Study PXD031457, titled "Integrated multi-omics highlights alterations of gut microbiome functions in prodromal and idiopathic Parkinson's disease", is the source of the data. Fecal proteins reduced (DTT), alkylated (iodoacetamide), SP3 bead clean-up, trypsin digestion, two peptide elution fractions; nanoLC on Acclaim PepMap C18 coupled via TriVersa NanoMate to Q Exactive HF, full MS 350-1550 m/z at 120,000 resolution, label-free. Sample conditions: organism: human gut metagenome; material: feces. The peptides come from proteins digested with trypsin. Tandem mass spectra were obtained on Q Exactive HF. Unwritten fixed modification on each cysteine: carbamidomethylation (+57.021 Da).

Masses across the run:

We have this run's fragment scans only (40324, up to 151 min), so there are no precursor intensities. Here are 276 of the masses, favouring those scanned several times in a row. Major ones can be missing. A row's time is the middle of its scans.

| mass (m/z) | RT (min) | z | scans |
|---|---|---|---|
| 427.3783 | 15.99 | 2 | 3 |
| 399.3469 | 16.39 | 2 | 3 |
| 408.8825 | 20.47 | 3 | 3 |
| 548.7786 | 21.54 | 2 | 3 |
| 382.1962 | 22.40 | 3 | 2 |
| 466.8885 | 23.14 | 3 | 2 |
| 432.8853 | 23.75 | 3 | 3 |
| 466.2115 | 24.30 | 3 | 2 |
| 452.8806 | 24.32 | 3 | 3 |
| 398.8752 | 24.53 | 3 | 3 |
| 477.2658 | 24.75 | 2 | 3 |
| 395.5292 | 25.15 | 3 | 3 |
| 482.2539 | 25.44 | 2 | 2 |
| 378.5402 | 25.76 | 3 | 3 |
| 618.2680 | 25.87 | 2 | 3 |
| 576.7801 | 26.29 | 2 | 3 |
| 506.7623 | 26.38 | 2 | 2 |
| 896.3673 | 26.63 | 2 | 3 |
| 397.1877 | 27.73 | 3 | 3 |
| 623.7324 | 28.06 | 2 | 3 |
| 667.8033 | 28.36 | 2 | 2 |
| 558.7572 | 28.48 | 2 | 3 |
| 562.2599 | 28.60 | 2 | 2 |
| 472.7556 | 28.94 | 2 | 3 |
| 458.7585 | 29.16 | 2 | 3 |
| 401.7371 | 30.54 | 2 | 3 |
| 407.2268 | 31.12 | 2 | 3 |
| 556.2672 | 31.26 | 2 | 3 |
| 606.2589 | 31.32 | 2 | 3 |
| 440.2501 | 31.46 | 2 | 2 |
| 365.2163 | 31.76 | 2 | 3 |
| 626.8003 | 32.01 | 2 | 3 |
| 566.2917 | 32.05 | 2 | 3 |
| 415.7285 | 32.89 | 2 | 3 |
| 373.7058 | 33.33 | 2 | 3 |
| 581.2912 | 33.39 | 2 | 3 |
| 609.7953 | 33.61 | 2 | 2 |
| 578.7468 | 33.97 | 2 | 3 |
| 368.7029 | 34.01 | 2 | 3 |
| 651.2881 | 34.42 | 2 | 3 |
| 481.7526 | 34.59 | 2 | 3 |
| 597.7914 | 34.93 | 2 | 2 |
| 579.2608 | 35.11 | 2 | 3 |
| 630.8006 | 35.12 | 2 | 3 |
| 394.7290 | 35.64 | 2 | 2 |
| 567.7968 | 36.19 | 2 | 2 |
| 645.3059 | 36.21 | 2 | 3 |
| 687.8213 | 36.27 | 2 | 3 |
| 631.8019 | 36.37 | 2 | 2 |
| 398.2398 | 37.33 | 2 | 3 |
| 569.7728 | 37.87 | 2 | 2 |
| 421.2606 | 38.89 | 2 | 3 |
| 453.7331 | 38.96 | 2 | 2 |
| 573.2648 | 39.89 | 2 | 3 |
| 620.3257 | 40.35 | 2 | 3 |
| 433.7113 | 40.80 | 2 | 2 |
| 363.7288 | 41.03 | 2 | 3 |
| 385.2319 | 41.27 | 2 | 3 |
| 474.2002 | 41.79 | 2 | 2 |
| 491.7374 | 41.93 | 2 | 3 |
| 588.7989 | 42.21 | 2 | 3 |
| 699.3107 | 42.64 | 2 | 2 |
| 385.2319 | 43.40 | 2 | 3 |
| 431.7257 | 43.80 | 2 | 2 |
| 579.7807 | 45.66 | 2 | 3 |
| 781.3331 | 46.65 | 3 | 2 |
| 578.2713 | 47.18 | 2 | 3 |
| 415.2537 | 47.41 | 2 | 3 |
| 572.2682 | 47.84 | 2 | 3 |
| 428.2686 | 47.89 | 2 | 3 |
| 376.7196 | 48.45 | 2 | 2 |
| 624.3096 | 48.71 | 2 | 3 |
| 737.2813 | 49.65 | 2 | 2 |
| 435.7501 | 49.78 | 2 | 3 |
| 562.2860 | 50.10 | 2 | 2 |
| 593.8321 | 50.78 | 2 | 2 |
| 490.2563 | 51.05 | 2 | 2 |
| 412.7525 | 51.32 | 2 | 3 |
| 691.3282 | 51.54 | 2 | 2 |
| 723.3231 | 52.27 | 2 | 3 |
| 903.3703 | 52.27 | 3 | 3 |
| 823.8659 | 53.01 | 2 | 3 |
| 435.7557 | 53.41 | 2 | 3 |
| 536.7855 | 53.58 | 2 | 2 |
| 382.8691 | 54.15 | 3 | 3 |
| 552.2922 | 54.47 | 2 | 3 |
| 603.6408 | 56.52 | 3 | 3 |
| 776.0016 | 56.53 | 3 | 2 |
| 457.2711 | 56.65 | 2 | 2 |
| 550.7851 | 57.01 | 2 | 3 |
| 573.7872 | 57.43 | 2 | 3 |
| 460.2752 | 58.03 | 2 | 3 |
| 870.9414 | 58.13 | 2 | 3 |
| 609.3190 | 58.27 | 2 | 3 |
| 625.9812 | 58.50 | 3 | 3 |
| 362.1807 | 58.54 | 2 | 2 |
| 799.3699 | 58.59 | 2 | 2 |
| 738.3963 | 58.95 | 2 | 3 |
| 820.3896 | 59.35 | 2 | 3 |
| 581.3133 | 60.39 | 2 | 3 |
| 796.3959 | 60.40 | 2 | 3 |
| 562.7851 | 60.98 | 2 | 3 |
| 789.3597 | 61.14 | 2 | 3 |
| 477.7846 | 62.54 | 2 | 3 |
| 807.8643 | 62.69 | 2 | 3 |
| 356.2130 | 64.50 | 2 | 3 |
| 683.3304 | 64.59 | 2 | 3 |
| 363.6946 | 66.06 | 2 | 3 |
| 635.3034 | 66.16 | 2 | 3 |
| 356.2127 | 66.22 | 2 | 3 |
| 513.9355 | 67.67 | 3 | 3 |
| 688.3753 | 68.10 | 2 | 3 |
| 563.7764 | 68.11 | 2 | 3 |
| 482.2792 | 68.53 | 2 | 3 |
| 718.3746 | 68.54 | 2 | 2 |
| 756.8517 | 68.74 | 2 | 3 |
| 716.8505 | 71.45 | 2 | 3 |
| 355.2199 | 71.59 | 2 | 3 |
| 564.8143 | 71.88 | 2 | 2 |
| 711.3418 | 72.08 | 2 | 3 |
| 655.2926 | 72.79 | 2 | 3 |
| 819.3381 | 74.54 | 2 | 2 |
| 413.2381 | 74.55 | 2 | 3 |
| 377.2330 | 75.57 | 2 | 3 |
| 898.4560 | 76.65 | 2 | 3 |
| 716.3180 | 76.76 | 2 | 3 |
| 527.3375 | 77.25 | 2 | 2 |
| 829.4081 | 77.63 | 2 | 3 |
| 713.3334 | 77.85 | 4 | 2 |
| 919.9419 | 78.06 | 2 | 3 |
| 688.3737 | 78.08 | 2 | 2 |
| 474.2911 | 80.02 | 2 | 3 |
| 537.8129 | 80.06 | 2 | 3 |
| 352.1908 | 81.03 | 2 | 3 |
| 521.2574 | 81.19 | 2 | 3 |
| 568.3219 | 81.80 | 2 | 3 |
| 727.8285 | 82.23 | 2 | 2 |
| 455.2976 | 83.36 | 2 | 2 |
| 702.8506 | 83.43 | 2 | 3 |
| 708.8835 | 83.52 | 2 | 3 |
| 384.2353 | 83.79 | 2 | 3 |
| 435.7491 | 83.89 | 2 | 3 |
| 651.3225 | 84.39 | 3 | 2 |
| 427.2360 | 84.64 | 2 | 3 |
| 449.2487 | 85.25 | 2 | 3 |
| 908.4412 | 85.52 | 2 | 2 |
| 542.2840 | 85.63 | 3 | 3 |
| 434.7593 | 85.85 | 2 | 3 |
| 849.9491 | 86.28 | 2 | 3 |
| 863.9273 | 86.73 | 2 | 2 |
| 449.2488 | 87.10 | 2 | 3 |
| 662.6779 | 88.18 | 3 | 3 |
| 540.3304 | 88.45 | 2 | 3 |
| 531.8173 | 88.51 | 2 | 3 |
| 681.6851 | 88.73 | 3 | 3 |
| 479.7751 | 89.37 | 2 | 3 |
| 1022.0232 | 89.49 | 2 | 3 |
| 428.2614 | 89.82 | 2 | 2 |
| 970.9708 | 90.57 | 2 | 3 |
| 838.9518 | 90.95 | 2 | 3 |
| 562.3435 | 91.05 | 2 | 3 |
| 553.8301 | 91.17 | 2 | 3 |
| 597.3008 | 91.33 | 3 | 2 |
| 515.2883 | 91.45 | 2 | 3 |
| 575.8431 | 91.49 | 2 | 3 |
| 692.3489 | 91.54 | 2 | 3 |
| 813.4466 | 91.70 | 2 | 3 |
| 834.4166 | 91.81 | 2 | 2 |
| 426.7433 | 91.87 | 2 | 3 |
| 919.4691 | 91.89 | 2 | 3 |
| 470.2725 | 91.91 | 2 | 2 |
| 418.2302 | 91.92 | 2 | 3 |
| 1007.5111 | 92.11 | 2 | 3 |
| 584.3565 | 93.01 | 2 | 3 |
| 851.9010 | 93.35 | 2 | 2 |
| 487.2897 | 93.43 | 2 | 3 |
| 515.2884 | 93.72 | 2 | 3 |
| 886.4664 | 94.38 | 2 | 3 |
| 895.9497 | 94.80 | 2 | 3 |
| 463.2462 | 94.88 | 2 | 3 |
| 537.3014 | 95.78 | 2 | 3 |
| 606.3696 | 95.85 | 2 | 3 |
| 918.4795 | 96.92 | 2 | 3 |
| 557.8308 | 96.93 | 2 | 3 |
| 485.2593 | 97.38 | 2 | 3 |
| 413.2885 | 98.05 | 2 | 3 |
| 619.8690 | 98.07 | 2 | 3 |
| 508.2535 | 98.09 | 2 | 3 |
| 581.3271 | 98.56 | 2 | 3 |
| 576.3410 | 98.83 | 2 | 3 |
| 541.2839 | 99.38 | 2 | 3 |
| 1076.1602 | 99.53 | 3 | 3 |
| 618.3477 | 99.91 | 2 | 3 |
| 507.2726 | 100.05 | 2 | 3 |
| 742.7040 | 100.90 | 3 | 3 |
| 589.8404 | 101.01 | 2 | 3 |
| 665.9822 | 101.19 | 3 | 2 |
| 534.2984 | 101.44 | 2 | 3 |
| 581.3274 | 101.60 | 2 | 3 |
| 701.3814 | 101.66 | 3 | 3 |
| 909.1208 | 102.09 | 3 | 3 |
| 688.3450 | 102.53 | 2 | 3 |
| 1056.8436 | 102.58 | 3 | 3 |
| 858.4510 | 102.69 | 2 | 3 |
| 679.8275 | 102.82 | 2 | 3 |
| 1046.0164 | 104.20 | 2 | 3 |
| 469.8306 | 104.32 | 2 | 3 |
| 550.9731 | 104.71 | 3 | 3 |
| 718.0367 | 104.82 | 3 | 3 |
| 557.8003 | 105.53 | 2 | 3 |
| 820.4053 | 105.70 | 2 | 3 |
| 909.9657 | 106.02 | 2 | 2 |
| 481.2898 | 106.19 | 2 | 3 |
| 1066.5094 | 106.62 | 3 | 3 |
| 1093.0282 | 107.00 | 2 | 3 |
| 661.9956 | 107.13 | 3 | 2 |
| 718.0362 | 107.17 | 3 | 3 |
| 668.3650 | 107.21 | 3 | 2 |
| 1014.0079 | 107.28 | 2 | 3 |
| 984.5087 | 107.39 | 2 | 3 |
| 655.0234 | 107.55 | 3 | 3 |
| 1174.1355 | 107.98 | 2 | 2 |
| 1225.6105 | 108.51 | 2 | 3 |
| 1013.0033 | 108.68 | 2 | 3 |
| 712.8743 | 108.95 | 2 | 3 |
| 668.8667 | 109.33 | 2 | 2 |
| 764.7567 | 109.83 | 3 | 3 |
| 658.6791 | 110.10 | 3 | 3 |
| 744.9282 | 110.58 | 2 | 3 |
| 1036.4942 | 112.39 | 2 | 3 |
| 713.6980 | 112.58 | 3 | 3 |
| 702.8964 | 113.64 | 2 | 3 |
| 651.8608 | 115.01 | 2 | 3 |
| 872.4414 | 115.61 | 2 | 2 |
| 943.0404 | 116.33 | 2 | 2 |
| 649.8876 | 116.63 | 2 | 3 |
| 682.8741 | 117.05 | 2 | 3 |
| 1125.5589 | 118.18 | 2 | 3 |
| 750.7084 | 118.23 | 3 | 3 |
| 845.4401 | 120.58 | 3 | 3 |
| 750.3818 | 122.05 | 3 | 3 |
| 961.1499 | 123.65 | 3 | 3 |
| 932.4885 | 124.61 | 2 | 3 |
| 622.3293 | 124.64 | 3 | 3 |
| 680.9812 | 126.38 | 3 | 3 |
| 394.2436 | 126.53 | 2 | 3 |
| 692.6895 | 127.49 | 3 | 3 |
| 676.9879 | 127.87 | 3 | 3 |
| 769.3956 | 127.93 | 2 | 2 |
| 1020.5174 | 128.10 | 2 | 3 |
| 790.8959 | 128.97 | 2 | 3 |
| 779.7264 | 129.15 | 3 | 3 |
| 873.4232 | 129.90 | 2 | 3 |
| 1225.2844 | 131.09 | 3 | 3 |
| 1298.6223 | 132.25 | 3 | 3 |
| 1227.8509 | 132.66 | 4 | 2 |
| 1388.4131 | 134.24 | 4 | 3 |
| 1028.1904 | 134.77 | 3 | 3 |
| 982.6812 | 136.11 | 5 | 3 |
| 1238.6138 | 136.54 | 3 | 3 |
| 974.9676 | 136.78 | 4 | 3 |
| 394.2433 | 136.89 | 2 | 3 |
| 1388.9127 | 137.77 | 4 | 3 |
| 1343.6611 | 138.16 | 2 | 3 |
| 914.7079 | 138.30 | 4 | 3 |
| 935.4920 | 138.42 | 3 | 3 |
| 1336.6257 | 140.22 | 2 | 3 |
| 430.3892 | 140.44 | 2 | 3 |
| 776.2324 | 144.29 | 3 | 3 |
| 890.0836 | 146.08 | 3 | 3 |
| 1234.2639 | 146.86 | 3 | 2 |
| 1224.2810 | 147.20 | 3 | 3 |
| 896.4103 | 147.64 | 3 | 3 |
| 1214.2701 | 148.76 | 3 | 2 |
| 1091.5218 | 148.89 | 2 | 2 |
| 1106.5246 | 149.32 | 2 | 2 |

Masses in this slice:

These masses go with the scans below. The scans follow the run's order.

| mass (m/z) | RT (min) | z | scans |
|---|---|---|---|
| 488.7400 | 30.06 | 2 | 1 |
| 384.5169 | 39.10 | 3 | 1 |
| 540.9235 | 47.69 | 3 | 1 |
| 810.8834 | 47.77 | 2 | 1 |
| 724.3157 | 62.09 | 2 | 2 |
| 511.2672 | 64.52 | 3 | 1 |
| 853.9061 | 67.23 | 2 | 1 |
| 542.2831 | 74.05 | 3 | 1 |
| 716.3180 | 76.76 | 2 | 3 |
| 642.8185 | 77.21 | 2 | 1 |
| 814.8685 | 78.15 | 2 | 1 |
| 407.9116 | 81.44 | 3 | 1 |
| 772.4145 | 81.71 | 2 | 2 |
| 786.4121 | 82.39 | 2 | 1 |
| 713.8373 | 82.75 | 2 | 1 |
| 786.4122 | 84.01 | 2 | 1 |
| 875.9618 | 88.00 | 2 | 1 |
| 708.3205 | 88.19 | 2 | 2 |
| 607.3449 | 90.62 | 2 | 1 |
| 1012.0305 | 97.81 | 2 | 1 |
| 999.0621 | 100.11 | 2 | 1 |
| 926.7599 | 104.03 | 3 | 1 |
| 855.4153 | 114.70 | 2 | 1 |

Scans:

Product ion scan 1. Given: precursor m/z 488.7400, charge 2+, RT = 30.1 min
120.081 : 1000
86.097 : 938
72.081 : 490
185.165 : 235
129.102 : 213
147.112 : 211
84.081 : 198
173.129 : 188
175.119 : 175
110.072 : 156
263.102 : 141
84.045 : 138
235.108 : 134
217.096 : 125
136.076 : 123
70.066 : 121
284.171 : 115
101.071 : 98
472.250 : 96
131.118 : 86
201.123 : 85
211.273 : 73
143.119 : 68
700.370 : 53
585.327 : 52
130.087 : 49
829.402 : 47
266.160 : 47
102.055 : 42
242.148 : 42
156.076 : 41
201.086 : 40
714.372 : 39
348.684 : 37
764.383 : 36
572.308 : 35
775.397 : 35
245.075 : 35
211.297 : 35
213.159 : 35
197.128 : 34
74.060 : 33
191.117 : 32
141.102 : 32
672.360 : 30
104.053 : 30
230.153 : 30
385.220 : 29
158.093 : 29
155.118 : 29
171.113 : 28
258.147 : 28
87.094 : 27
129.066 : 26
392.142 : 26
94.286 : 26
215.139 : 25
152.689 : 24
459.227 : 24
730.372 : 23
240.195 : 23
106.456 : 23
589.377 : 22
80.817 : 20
Best hit: FDELSTHK
Estimated confidence: 99%
What each peak is:
ion	m/z
imm T	74.060
imm E-H2O	84.045
imm K-NH3	84.081
imm L/I	86.097
imm E	102.055
imm H	110.072
imm F	120.081
y1-H2O	129.102
y1-NH3	130.087
y1	147.112
internal LS-CO	173.129
internal LS	201.123
a2	235.108
internal DE	245.075
b2	263.102
y2-H2O	266.160
y2	284.171
y6-H2O^2	348.684
y3	385.220
b3	392.142
y4	472.250
y5	585.327
y6	714.372
y7	829.402

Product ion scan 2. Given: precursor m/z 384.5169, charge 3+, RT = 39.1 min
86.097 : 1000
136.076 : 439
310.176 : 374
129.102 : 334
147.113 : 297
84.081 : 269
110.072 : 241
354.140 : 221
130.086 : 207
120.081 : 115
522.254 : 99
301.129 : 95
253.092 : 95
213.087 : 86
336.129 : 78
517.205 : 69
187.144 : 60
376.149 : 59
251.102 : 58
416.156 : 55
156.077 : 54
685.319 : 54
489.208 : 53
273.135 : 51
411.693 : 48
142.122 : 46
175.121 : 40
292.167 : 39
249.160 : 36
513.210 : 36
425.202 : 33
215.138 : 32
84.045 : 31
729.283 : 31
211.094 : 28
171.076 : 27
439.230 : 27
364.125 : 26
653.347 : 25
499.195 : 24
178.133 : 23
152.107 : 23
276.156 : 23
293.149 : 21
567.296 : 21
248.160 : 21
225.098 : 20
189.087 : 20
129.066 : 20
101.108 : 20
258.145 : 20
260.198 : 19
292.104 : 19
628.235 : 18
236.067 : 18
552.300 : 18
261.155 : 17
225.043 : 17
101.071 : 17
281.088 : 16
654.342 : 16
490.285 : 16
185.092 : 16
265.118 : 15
Best hit: ITDHYPDYK
Estimated confidence: 50%
Other contenders: LTDHYPDYK 50%
The sequence fits with Ile and with Leu.
What each peak is (first sequence):
ion	m/z
imm K-NH3	84.081
imm L/I	86.097
imm K	101.108
imm H	110.072
y1-H2O	129.102
y1-NH3	130.086
imm Y	136.076
y1	147.113
internal PD-CO	185.092
a2	187.144
internal PD	213.087
b2	215.138
internal DH-CO	225.098
internal DH	253.092
internal HY-CO	273.135
y2-H2O	292.167
y2-NH3	293.149
internal HY	301.129
y2	310.176
internal TDH-H2O	336.129
internal TDH	354.140
internal YPD	376.149
y6^2	411.693
internal DHY	416.156
y3	425.202
internal DHYP	513.210
internal TDHY	517.205
y4	522.254
y5	685.319

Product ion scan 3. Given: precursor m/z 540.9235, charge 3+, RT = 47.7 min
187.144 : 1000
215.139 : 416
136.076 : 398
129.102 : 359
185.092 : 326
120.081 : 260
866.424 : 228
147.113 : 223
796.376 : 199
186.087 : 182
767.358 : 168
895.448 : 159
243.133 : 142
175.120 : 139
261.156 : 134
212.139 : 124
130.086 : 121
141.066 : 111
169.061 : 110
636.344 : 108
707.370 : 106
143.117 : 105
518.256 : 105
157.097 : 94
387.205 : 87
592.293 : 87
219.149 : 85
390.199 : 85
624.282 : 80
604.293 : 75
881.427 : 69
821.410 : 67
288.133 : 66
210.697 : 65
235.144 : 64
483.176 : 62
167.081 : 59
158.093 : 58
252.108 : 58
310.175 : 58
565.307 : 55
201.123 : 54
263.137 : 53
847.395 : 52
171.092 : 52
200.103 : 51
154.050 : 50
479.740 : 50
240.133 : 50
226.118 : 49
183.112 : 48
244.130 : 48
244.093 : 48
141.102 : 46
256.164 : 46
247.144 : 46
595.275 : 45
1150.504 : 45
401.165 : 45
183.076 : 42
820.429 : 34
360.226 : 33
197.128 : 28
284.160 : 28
Best hit: ANFVACHNPSYVNK
Estimated confidence: 99%
What each peak is:
ion	m/z
imm F	120.081
y1-H2O	129.102
y1-NH3	130.086
imm Y	136.076
y1	147.113
a2	158.093
b2-NH3	169.061
b2	186.087
y2-NH3	244.130
y2	261.156
y3	360.226
y8^2	479.740
internal ACHN	483.176
y10^2	595.275
y6	707.370
y7	821.410

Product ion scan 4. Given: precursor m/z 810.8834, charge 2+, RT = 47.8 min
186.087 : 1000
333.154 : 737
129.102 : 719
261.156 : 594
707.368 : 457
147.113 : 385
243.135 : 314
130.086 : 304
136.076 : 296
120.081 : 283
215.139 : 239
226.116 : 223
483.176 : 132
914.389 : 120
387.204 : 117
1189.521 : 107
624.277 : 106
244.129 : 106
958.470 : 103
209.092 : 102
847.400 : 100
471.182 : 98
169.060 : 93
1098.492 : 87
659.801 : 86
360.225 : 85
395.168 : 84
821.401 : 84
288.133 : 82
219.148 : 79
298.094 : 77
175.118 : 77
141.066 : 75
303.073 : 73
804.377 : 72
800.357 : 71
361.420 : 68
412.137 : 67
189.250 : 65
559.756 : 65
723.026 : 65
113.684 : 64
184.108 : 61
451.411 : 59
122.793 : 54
Same neutral mass as scan 3, at another charge and at about the same time. The peaks in common include that scan's b2, y1, y2, y3, y6 and y7.
Best hit: ANFVACHNPSYVNK
Estimated confidence: 99%
What each peak is:
ion	m/z
imm F	120.081
y1-H2O	129.102
y1-NH3	130.086
imm Y	136.076
y1	147.113
b2-NH3	169.060
b2	186.087
y2-NH3	244.129
y2	261.156
internal CH	298.094
b3	333.154
y3	360.225
internal CHN	412.137
internal ACHN	483.176
y9^2	559.756
y6	707.368
b7	800.357
y7-NH3	804.377
y7	821.401
b8	914.389
y8	958.470
b10	1098.492
y10	1189.521

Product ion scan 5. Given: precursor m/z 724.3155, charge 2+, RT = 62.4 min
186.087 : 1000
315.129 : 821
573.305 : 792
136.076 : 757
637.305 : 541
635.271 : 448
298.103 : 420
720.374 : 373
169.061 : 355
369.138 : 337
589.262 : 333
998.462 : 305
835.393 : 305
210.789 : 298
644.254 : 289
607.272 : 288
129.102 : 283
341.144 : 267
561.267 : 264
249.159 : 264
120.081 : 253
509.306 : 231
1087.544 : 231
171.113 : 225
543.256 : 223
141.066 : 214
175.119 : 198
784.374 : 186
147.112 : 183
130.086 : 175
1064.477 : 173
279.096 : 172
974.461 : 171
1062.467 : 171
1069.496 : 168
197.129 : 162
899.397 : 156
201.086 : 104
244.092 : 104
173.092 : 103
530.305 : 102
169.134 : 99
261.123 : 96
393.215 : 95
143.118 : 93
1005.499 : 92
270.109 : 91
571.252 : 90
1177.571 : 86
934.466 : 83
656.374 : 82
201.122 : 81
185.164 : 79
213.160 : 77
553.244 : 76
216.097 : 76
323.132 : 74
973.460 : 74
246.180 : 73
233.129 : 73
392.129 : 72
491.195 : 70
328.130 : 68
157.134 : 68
Best hit: ANEAYDFPM(ox)M(ox)VK
Estimated confidence: 99%
What each peak is:
ion	m/z
imm F	120.081
y1-H2O	129.102
y1-NH3	130.086
imm Y	136.076
y1	147.112
b2-NH3	169.061
b2	186.087
y2	246.180
b3-NH3	298.103
b3	315.129
b4-NH3	369.138
internal PM(ox)M(ox)	392.129
y3	393.215
internal PM(ox)M(ox)V	491.195
y5-CH4SO	573.305
y5	637.305
y6-CH4SO	720.374
y6	784.374
y7-CH4SO	835.393
y7	899.397
y8-CH4SO	998.462
y8	1062.467
y9-CH4SO	1069.496

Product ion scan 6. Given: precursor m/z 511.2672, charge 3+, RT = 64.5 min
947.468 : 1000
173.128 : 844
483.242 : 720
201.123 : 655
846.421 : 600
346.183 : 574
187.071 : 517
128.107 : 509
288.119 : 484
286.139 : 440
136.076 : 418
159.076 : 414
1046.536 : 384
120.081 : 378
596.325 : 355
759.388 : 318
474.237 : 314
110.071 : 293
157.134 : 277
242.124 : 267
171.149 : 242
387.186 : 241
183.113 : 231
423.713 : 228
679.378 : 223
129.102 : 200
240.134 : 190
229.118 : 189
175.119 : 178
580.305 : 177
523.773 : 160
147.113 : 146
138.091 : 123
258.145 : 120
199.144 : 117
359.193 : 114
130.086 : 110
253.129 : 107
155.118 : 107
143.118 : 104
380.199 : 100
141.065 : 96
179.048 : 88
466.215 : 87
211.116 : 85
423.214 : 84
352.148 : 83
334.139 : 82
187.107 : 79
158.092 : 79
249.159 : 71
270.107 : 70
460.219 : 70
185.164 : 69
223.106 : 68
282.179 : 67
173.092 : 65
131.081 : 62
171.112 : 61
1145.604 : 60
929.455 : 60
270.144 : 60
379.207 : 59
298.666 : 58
Best hit: VTGDIVTSYIHGGGR
Estimated confidence: 99%
What each peak is:
ion	m/z
imm H	110.071
internal TG-CO	131.081
imm Y	136.076
internal TG-H2O	141.065
y1-NH3	158.092
internal TG	159.076
a2	173.128
y1	175.119
b2-H2O	183.113
b2	201.123
internal DI	229.118
b3-H2O	240.134
y5^2	242.124
b3	258.145
internal GDI	286.139
y6^2	298.666
internal TSY-H2O	334.139
y4	346.183
internal TSY	352.148
y7^2	380.199
internal TGDI	387.186
y8^2	423.713
y5-NH3	466.215
y9^2	474.237
y5	483.242
y10^2	523.773
y6	596.325
y7	759.388
y8	846.421
y9-H2O	929.455
y9	947.468
y10	1046.536

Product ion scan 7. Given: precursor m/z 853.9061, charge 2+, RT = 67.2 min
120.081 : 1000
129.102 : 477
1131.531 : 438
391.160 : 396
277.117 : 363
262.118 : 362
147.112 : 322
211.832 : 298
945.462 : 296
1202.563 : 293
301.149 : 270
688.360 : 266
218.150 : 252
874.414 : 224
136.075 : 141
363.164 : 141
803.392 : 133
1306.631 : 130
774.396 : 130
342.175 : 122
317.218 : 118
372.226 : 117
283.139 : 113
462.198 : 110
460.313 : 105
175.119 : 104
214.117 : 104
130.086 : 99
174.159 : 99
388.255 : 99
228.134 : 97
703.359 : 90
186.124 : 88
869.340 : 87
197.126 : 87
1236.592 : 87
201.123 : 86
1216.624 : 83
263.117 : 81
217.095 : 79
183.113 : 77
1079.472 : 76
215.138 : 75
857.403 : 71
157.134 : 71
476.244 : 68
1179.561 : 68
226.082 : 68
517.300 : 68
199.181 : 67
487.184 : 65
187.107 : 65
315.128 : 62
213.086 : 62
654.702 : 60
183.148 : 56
Best hit: GGFEIAGEAADGNEAVAK with an M+1 precursor
Estimated confidence: 99%
What each peak is:
ion	m/z
imm F	120.081
y1-H2O	129.102
y1-NH3	130.086
y1	147.112
y2-NH3	201.123
y2	218.150
b3	262.118
b3+i	263.117
internal FE	277.117
internal NEA	315.128
y3	317.218
a4	363.164
y4	388.255
b4	391.160
y5	517.300
y7	688.360
y8	803.392
y9-NH3	857.403
y10	945.462
y12	1131.531
y13	1202.563

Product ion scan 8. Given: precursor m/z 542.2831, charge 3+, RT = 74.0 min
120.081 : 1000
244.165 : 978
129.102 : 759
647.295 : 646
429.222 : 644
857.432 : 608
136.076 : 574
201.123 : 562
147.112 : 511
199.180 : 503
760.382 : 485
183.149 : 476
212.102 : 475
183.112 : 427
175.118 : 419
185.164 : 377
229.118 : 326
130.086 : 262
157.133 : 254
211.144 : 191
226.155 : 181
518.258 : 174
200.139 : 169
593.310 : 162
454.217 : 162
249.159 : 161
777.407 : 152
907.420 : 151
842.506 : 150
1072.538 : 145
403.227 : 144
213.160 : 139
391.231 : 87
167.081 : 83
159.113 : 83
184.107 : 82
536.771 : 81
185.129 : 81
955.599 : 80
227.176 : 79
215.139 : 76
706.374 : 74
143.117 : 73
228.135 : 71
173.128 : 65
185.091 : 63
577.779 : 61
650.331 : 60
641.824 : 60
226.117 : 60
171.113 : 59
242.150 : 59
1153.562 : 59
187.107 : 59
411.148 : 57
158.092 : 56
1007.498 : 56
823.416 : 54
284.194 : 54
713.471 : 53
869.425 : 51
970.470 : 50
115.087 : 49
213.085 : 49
Best hit: LDPNIGTHATDVFPK
Estimated confidence: 99%
What each peak is:
ion	m/z
imm F	120.081
y1-H2O	129.102
y1-NH3	130.086
y1	147.112
a2	201.123
y2-H2O	226.155
b2	229.118
y2	244.165
y3	391.231
y10^2	536.771
y11^2	593.310
y12-NH3^2	641.824
y12^2	650.331
y6	706.374
y7-NH3	760.382
y7	777.407
y10	1072.538

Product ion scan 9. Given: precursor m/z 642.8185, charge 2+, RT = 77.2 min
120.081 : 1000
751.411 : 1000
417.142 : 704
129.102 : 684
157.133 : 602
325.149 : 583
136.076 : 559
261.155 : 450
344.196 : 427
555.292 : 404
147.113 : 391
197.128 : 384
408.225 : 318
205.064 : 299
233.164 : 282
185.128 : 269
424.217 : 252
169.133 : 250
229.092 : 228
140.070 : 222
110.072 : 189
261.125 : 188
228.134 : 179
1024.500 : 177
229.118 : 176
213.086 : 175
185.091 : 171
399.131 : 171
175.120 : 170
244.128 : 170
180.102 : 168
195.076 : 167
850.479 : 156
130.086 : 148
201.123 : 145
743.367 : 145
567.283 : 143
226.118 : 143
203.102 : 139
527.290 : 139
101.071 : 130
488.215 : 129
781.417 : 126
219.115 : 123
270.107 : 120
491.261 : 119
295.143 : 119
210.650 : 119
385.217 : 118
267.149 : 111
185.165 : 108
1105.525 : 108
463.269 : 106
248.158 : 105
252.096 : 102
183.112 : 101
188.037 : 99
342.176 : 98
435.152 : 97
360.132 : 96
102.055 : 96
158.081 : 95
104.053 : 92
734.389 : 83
Best hit: ETGM(ox)VPVFFNK
Estimated confidence: 99%
What each peak is:
ion	m/z
a1	102.055
imm M	104.053
imm F	120.081
y1-H2O	129.102
y1-NH3	130.086
y1	147.113
a2	203.102
b2-H2O	213.086
y2-NH3	244.128
y2	261.155
b3-H2O	270.107
internal PVF	344.196
y3	408.225
b4-H2O	417.142
b4	435.152
internal PVFF	491.261
y4	555.292
b6-CH4SO	567.283
y6-NH3	734.389
y6	751.411
y7	850.479

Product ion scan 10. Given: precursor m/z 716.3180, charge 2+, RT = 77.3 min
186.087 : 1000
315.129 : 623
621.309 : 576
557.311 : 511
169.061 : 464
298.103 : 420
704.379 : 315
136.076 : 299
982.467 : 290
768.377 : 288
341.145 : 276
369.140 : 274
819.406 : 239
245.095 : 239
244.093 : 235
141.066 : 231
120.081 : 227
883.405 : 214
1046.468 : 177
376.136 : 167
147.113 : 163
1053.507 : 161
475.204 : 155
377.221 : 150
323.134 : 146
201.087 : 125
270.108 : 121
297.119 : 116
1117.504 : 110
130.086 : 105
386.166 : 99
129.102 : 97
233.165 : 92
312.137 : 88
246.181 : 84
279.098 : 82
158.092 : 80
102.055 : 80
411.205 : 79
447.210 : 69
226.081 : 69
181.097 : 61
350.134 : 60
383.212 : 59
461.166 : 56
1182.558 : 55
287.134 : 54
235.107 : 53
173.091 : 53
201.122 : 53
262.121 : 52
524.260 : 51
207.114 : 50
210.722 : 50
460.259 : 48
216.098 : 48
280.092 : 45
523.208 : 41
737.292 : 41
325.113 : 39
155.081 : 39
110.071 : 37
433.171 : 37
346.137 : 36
Compared with scan 5, this peptide measures about 16.00 Da lighter. The peaks in common include scan 5's b2, b3, y1 and y2. Moved by the same mass: scan 5's y3 to 377.221, y5 to 621.309, y6 to 768.377, y7 to 883.405, y8 to 1046.468.
Best hit: ANEAYDFPM(ox)MVK
Estimated confidence: 90%
Other contenders: ANEAYDFPMM(ox)VK 5%
Positional isomers that this scan does not fully resolve.
What each peak is (first sequence):
ion	m/z
imm E	102.055
imm F	120.081
y1-H2O	129.102
y1-NH3	130.086
imm Y	136.076
y1	147.113
a2	158.092
b2-NH3	169.061
internal EA-CO	173.091
b2	186.087
internal EA	201.087
internal AY-CO	207.114
internal NE-CO	216.098
internal NE-H2O	226.081
internal AY	235.107
internal NE	244.093
internal PM(ox)	245.095
y2	246.181
internal YD	279.098
a3	287.134
b3-H2O	297.119
b3-NH3	298.103
b3	315.129
internal AYD	350.134
b4-NH3	369.140
internal PM(ox)M	376.136
y3	377.221
b4	386.166
y4-CH4SO	460.259
internal PM(ox)MV	475.204
internal FPM(ox)M	523.208
y4	524.260
y5-CH4SO	557.311
y5	621.309
y6-CH4SO	704.379
y6	768.377
y7-CH4SO	819.406
y7	883.405
y8-CH4SO	982.467
y8	1046.468
y9-CH4SO	1053.507
y9	1117.504
y10-CH4SO	1182.558

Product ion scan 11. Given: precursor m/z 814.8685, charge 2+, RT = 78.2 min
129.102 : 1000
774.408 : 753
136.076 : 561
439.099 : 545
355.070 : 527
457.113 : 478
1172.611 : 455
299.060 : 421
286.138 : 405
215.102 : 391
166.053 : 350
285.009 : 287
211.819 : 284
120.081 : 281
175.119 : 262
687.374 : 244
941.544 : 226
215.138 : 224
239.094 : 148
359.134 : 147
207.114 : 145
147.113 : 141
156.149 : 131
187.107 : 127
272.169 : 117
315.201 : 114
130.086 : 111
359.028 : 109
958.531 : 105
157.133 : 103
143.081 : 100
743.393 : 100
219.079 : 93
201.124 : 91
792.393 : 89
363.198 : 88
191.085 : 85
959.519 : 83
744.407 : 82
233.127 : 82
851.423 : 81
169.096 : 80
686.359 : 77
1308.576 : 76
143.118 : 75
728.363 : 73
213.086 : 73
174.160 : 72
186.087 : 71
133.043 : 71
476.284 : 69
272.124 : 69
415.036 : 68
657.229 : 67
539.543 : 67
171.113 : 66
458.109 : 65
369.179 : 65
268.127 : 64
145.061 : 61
Best hit: none found

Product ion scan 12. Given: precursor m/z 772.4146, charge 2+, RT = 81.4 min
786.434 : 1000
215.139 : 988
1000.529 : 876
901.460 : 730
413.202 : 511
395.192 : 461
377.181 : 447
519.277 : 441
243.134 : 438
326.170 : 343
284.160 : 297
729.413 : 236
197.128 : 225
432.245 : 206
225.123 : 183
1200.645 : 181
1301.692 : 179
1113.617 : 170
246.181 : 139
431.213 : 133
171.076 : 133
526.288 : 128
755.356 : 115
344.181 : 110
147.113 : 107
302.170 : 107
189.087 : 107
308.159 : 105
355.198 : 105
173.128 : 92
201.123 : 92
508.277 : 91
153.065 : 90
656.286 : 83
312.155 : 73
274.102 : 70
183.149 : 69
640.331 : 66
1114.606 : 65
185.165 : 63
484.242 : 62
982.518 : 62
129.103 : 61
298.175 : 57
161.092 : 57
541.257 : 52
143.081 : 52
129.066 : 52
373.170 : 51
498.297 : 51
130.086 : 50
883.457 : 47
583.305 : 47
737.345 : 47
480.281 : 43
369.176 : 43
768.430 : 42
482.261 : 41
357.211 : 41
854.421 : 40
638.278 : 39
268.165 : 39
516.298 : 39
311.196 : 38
Best hit: EITSIVDGPISGEVK
Estimated confidence: 99%
What each peak is:
ion	m/z
y1-H2O	129.103
y1-NH3	130.086
y1	147.113
internal TS-CO	161.092
internal TS-H2O	171.076
internal SI-CO	173.128
internal TS	189.087
internal SI	201.123
a2	215.139
b2-H2O	225.123
b2	243.134
y2	246.181
internal GPI	268.165
internal SGE	274.102
internal ITS-H2O	284.160
internal PIS	298.175
internal ITS	302.170
b3-H2O	326.170
b3	344.181
internal GPIS	355.198
y3-H2O	357.211
internal VDGP	369.176
internal SGEV	373.170
b4-H2O	413.202
b4	431.213
y4	432.245
internal PISGE	484.242
y5	519.277
b5-H2O	526.288
internal PISGEV	583.305
y7	729.413
y8-H2O	768.430
y8	786.434
y9-H2O	883.457
y9	901.460
y10-H2O	982.518
y10	1000.529
y11	1113.617
y11+i	1114.606
y12	1200.645
y13	1301.692

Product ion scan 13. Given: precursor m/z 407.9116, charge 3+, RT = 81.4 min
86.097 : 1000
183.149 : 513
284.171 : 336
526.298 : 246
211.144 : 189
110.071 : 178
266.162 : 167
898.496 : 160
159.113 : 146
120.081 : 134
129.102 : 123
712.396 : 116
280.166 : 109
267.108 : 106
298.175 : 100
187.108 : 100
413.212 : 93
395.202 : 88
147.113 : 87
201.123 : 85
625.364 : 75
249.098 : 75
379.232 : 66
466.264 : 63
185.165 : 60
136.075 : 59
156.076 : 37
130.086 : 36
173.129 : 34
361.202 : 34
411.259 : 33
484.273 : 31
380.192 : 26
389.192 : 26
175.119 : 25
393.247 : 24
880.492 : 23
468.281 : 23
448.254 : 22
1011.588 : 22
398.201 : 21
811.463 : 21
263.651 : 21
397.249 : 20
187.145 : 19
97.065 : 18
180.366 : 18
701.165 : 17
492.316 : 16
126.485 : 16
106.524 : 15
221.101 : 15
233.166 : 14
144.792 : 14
Best hit: LPISVSVLEHK
Estimated confidence: 99%
What each peak is:
ion	m/z
imm L/I	86.097
imm H	110.071
y1-H2O	129.102
y1-NH3	130.086
y1	147.113
internal SV-CO	159.113
internal IS-CO	173.129
a2	183.149
internal SV	187.108
internal IS	201.123
b2	211.144
internal EH-H2O	249.098
y4^2	263.651
y2-H2O	266.162
internal EH	267.108
internal PIS-H2O	280.166
y2	284.171
internal PIS	298.175
internal LEH	380.192
b4-H2O	393.247
y3-H2O	395.202
internal PISV	397.249
b4	411.259
y3	413.212
internal PISVS	484.273
b5-H2O	492.316
y4	526.298
y5	625.364
y6	712.396
y7	811.463
y8-H2O	880.492
y8	898.496
y9	1011.588

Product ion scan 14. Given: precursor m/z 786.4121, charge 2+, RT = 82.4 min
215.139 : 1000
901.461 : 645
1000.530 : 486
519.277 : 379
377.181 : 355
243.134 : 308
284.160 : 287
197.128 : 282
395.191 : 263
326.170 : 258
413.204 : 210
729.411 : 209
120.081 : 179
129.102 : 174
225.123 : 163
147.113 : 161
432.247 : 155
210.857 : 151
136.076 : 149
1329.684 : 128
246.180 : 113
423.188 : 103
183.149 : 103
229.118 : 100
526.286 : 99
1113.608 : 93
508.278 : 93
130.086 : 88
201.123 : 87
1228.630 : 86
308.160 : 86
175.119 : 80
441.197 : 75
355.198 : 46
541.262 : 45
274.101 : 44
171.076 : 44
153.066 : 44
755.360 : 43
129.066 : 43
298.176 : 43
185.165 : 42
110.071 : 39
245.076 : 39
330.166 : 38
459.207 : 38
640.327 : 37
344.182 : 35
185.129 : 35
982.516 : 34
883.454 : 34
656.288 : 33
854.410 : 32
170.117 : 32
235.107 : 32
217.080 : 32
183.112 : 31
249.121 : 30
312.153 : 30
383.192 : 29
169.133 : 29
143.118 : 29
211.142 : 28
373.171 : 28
Relative to scan 12, this peptide measures about 28.00 Da heavier. Recurring here: that scan's y1, y2, y4, y5, y7, y9, y10 and y11. Moved by the same mass: that scan's b4 to 459.207, y12 to 1228.630, y13 to 1329.684.
Best hit: EITS(fo)IVDGPISGEVK
Estimated confidence: 90%
What each peak is:
ion	m/z
y1-H2O	129.102
y1-NH3	130.086
y1	147.113
internal IS-H2O	183.112
internal PI-CO	183.149
internal IS	201.123
internal PI	211.142
a2	215.139
internal TS(fo)	217.080
b2-H2O	225.123
internal S(fo)I	229.118
b2	243.134
y2	246.180
internal SGE	274.101
internal PIS	298.176
internal ITS(fo)-H2O	312.153
b3-H2O	326.170
internal ITS(fo)	330.166
b3	344.182
internal GPIS	355.198
internal SGEV	373.171
internal DGPI	383.192
y4	432.247
b4-H2O	441.197
b4	459.207
y5	519.277
y7	729.411
y9-H2O	883.454
y9	901.461
y10-H2O	982.516
y10	1000.530
y11	1113.608
y12	1228.630
y13	1329.684

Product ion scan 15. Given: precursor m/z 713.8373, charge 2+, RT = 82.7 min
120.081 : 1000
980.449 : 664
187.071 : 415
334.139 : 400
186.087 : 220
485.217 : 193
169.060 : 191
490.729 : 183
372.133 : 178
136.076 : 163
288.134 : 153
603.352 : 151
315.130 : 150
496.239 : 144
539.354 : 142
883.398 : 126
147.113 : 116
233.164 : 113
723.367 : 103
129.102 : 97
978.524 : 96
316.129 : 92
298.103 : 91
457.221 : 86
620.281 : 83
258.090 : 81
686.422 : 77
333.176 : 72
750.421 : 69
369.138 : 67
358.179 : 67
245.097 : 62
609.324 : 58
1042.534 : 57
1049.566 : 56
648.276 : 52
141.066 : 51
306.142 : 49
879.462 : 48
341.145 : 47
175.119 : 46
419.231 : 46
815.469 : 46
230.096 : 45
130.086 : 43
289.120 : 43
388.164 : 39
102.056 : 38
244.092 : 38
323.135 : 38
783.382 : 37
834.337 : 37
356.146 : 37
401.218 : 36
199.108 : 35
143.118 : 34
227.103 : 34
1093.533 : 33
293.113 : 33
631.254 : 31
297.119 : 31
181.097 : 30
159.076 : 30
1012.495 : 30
Best hit: EGFIPCNLYGEK
Estimated confidence: 99%
What each peak is:
ion	m/z
a1	102.056
imm F	120.081
y1-H2O	129.102
y1-NH3	130.086
imm Y	136.076
y1	147.113
a2	159.076
b2-H2O	169.060
b2	187.071
internal PC-CO	230.096
internal PC	258.090
a3	306.142
b3-H2O	316.129
y3	333.176
b3	334.139
internal PCN	372.133
internal CNL	388.164
internal IPCN	485.217
y8^2	490.729
y4	496.239
y5	609.324
internal PCNLY	648.276
y6	723.367
y7	883.398
y8	980.449
y9	1093.533

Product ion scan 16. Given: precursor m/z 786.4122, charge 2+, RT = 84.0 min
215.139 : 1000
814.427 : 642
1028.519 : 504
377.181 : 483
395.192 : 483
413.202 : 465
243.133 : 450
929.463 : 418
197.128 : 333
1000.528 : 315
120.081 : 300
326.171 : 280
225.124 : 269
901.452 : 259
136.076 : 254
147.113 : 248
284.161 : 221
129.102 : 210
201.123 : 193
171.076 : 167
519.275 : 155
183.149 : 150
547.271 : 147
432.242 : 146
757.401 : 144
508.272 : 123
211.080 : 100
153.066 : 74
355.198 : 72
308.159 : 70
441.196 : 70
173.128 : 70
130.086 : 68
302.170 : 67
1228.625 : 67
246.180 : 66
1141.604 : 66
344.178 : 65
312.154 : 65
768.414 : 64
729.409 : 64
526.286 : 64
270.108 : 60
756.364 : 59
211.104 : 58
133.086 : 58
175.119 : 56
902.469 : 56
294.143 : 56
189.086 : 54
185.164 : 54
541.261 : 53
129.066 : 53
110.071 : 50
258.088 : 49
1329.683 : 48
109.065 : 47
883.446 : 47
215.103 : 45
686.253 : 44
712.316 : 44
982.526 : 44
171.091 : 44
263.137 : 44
The same precursor as scan 14, but 2 min later. A modification may sit on another residue here, which would move the fragments between the two sites. Shared peaks include that scan's b2, b3, y1, y2, y4, y12 and y13.
Best hit: EITSIVDGPIS(fo)GEVK
Estimated confidence: 85%
What each peak is:
ion	m/z
y1-H2O	129.102
y1-NH3	130.086
y1	147.113
internal TS-H2O	171.076
internal SI-CO	173.128
internal TS	189.086
internal SI	201.123
internal VD	215.103
a2	215.139
b2-H2O	225.124
b2	243.133
y2	246.180
internal DGP	270.108
internal ITS-H2O	284.161
internal ITS	302.170
b3-H2O	326.171
b3	344.178
b4-H2O	413.202
y4	432.242
b5-H2O	526.286
y5	547.271
y7	757.401
y8	814.427
y9	929.463
y10	1028.519
y11	1141.604
y12	1228.625
y13	1329.683

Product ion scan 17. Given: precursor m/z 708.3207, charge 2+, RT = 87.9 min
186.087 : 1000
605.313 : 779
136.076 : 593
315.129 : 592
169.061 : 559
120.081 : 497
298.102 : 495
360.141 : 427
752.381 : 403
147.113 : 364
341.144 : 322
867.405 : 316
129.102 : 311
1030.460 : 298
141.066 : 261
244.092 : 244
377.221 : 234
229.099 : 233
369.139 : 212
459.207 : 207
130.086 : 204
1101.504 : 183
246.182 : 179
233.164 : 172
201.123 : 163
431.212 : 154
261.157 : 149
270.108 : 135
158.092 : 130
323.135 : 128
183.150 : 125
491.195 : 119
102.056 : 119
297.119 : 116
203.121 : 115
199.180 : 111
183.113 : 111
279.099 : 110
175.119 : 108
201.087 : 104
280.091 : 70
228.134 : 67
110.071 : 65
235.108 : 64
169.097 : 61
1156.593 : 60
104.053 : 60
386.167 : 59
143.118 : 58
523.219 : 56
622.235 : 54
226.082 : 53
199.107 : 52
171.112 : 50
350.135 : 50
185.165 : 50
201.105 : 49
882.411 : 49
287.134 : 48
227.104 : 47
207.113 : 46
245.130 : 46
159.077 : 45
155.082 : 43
Against scan 10, this peptide measures about 15.99 Da lighter. The peaks in common include that scan's b2, b3, b4, y1, y2 and y3. Moved by the same mass: that scan's y5 to 605.313, y6 to 752.381, y7 to 867.405, y8 to 1030.460, y9 to 1101.504.
Best hit: ANEAYDFPMMVK
Estimated confidence: 99%
What each peak is:
ion	m/z
imm E	102.056
imm M	104.053
imm F	120.081
y1-H2O	129.102
y1-NH3	130.086
imm Y	136.076
y1	147.113
a2	158.092
b2-NH3	169.061
b2	186.087
internal EA	201.087
internal PM-CO	201.105
internal AY-CO	207.113
internal NE-H2O	226.082
internal PM	229.099
internal AY	235.108
internal NE	244.092
internal FP	245.130
y2	246.182
internal YD	279.099
a3	287.134
b3-H2O	297.119
b3-NH3	298.102
b3	315.129
internal AYD	350.135
internal PMM	360.141
b4-NH3	369.139
y3	377.221
b4	386.167
internal PMMV	459.207
internal DFPM	491.195
internal YDFP	523.219
y5	605.313
y6	752.381
y7	867.405
y8	1030.460
y9	1101.504

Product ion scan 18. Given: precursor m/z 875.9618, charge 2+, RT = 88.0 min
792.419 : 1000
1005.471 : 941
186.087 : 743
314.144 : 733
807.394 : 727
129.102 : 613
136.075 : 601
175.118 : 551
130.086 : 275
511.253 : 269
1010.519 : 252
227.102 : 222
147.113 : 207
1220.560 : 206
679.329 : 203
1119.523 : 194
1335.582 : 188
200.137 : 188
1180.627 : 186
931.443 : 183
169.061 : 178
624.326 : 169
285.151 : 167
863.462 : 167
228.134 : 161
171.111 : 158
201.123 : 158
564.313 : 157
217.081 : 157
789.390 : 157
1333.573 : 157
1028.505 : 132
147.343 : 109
Best hit: GQQVSAGIFAPAISYNK
Estimated confidence: 99%
What each peak is:
ion	m/z
y1-H2O	129.102
y1-NH3	130.086
imm Y	136.075
y1	147.113
b2-NH3	169.061
internal GI	171.111
b2	186.087
internal QV-CO	200.137
internal IS	201.123
internal QV	228.134
b3	314.144
y4	511.253
y5	624.326
y7	792.419
y8	863.462
y9	1010.519
y11	1180.627

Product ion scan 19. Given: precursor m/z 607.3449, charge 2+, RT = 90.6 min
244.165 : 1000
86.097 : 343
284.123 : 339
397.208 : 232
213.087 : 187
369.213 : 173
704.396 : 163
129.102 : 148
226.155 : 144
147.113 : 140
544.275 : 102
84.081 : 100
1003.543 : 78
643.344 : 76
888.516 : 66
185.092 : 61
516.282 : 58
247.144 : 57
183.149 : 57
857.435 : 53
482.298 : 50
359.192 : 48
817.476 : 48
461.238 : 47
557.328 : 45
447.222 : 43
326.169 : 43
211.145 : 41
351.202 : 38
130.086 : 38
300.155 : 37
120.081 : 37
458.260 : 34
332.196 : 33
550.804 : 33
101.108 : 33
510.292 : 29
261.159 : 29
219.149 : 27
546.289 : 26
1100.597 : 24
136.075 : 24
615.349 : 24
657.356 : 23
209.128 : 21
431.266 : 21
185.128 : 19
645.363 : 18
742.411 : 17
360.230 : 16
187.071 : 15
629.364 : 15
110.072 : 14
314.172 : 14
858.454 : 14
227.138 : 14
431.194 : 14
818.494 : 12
Best hit: IPDAIFVVDPK
Estimated confidence: 99%
What each peak is:
ion	m/z
imm K-NH3	84.081
imm L/I	86.097
imm K	101.108
imm F	120.081
y1-H2O	129.102
y1-NH3	130.086
y1	147.113
a2	183.149
internal PD-CO	185.092
internal AI	185.128
internal DA	187.071
b2	211.145
internal PD	213.087
internal FV-CO	219.149
y2-H2O	226.155
y2-NH3	227.138
y2	244.165
internal FV	247.144
internal IF	261.159
internal PDA	284.123
internal DAI	300.155
internal VVD	314.172
b3	326.169
internal AIF	332.196
y3	359.192
internal IFV	360.230
a4	369.213
b4	397.208
internal AIFV	431.266
internal DAIF	447.222
y4	458.260
internal FVVD	461.238
a5	482.298
b5	510.292
internal PDAIF	544.275
y10^2	550.804
y5	557.328
a6	629.364
internal PDAIFV	643.344
b6	657.356
y6	704.396
y7	817.476
y8	888.516
y9	1003.543
y10	1100.597

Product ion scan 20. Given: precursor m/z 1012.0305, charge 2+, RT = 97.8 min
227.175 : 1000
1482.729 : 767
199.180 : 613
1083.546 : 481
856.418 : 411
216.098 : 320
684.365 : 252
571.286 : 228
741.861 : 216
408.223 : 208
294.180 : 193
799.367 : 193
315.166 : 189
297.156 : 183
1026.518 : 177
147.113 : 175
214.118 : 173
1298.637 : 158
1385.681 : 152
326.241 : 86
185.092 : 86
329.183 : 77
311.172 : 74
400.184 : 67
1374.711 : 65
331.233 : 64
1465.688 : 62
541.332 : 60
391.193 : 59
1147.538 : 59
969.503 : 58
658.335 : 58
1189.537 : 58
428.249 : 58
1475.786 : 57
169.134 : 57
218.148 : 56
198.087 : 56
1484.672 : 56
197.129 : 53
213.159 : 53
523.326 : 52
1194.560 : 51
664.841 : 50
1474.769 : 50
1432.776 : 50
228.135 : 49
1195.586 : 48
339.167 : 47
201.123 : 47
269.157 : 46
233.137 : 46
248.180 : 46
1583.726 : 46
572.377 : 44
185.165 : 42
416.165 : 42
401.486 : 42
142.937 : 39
Best hit: ILVNTPSSQGGIGDLYNFK
Estimated confidence: 99%
What each peak is:
ion	m/z
y1	147.113
internal PS	185.092
internal LV-CO	185.165
internal NT-H2O	198.087
a2	199.180
internal LV	213.159
internal VN	214.118
internal NT	216.098
b2	227.175
internal GGI	228.135
y2	294.180
internal VNT-H2O	297.156
internal VNT	315.166
b3	326.241
y3-NH3	391.193
internal NTPS	400.184
y3	408.223
internal LVNT	428.249
b5-H2O	523.326
b5	541.332
y4	571.286
y5	684.365
y14^2	741.861
y7	856.418
y8	969.503
y9	1026.518
y10	1083.546
y11-NH3	1194.560
y12	1298.637
y13	1385.681
y14-NH3	1465.688
y14	1482.729

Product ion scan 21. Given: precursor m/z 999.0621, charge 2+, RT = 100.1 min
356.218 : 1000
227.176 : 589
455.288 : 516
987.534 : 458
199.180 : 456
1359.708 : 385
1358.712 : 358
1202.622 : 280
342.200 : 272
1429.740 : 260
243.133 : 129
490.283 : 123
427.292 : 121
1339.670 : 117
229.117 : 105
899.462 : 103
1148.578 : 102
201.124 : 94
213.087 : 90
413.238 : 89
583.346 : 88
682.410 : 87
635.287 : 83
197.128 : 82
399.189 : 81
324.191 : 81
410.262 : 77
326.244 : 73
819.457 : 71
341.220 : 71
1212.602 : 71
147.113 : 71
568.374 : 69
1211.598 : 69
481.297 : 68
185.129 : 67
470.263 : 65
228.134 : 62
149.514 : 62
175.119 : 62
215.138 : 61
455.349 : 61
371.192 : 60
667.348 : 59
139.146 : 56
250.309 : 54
Best hit: unassigned

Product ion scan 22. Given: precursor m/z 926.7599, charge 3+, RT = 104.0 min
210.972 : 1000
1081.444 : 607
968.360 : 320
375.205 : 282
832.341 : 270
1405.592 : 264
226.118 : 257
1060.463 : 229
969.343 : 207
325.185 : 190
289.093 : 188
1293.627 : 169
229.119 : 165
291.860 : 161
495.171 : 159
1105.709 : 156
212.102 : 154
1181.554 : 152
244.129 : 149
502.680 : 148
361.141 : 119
Best hit: CQICGNVVEVVNPGAVLSCCGEPMK with an M+1 precursor
Estimated confidence: 90%
What each peak is:
ion	m/z
internal NP	212.102
internal PGA	226.118
internal VE	229.119
b2	289.093
internal PGAV	325.185
y3	375.205
b7	832.341
y8	968.360
b9	1060.463
y9	1081.444
y13	1405.592

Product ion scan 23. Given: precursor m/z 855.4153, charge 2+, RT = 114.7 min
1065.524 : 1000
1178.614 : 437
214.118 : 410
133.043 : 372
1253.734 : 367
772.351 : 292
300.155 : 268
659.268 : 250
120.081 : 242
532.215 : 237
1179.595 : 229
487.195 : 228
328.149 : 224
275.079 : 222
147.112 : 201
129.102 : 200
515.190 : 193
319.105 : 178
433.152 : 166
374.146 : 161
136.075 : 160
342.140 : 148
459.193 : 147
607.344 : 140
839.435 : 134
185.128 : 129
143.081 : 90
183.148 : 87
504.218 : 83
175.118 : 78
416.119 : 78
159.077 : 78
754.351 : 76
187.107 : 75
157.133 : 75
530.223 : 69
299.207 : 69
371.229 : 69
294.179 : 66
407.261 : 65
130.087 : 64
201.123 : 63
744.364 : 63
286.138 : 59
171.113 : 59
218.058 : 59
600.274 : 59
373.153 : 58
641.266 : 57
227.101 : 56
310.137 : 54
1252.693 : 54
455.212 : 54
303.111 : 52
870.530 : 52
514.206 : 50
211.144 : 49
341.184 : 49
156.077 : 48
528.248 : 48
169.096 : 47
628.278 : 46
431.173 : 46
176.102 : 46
Best hit: TGCNVLPETMAELFK
Estimated confidence: 99%
What each peak is:
ion	m/z
imm F	120.081
y1-H2O	129.102
y1-NH3	130.087
imm C(cam)	133.043
y1	147.112
b2	159.077
y2	294.179
internal PET-H2O	310.137
b3	319.105
internal PET	328.149
internal CNV	374.146
y3	407.261
b4-NH3	416.119
internal GCNV	431.173
b4	433.152
internal PETM	459.193
a5	504.218
b5-H2O	514.206
b5-NH3	515.190
internal PETMA	530.223
b5	532.215
y5	607.344
b6-NH3	628.278
internal PETMAE	659.268
y7	839.435
y9	1065.524
y10	1178.614

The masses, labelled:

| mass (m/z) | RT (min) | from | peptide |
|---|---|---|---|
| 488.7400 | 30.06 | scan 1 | FDELSTHK |
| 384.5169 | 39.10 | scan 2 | ITDHYPDYK (I or L uncertain) |
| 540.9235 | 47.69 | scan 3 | ANFVACHNPSYVNK |
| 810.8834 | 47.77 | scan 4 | ANFVACHNPSYVNK |
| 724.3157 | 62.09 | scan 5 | ANEAYDFPM(ox)M(ox)VK |
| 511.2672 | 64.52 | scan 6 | VTGDIVTSYIHGGGR |
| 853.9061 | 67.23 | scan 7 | GGFEIAGEAADGNEAVAK with an M+1 precursor |
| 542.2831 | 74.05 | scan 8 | LDPNIGTHATDVFPK |
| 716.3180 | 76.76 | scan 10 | ANEAYDFPM(ox)MVK (site uncertain) |
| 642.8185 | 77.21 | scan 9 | ETGM(ox)VPVFFNK |
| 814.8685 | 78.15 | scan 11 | not assigned |
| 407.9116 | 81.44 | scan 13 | LPISVSVLEHK |
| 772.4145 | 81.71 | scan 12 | EITSIVDGPISGEVK |
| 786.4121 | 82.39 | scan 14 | EITS(fo)IVDGPISGEVK |
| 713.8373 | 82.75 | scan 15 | EGFIPCNLYGEK |
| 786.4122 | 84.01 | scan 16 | EITSIVDGPIS(fo)GEVK |
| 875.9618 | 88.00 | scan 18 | GQQVSAGIFAPAISYNK |
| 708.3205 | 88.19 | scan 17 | ANEAYDFPMMVK |
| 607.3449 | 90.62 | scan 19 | IPDAIFVVDPK |
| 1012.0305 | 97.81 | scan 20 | ILVNTPSSQGGIGDLYNFK |
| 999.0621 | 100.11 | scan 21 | not assigned |
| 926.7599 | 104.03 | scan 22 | CQICGNVVEVVNPGAVLSCCGEPMK with an M+1 precursor |
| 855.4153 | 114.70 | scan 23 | TGCNVLPETMAELFK |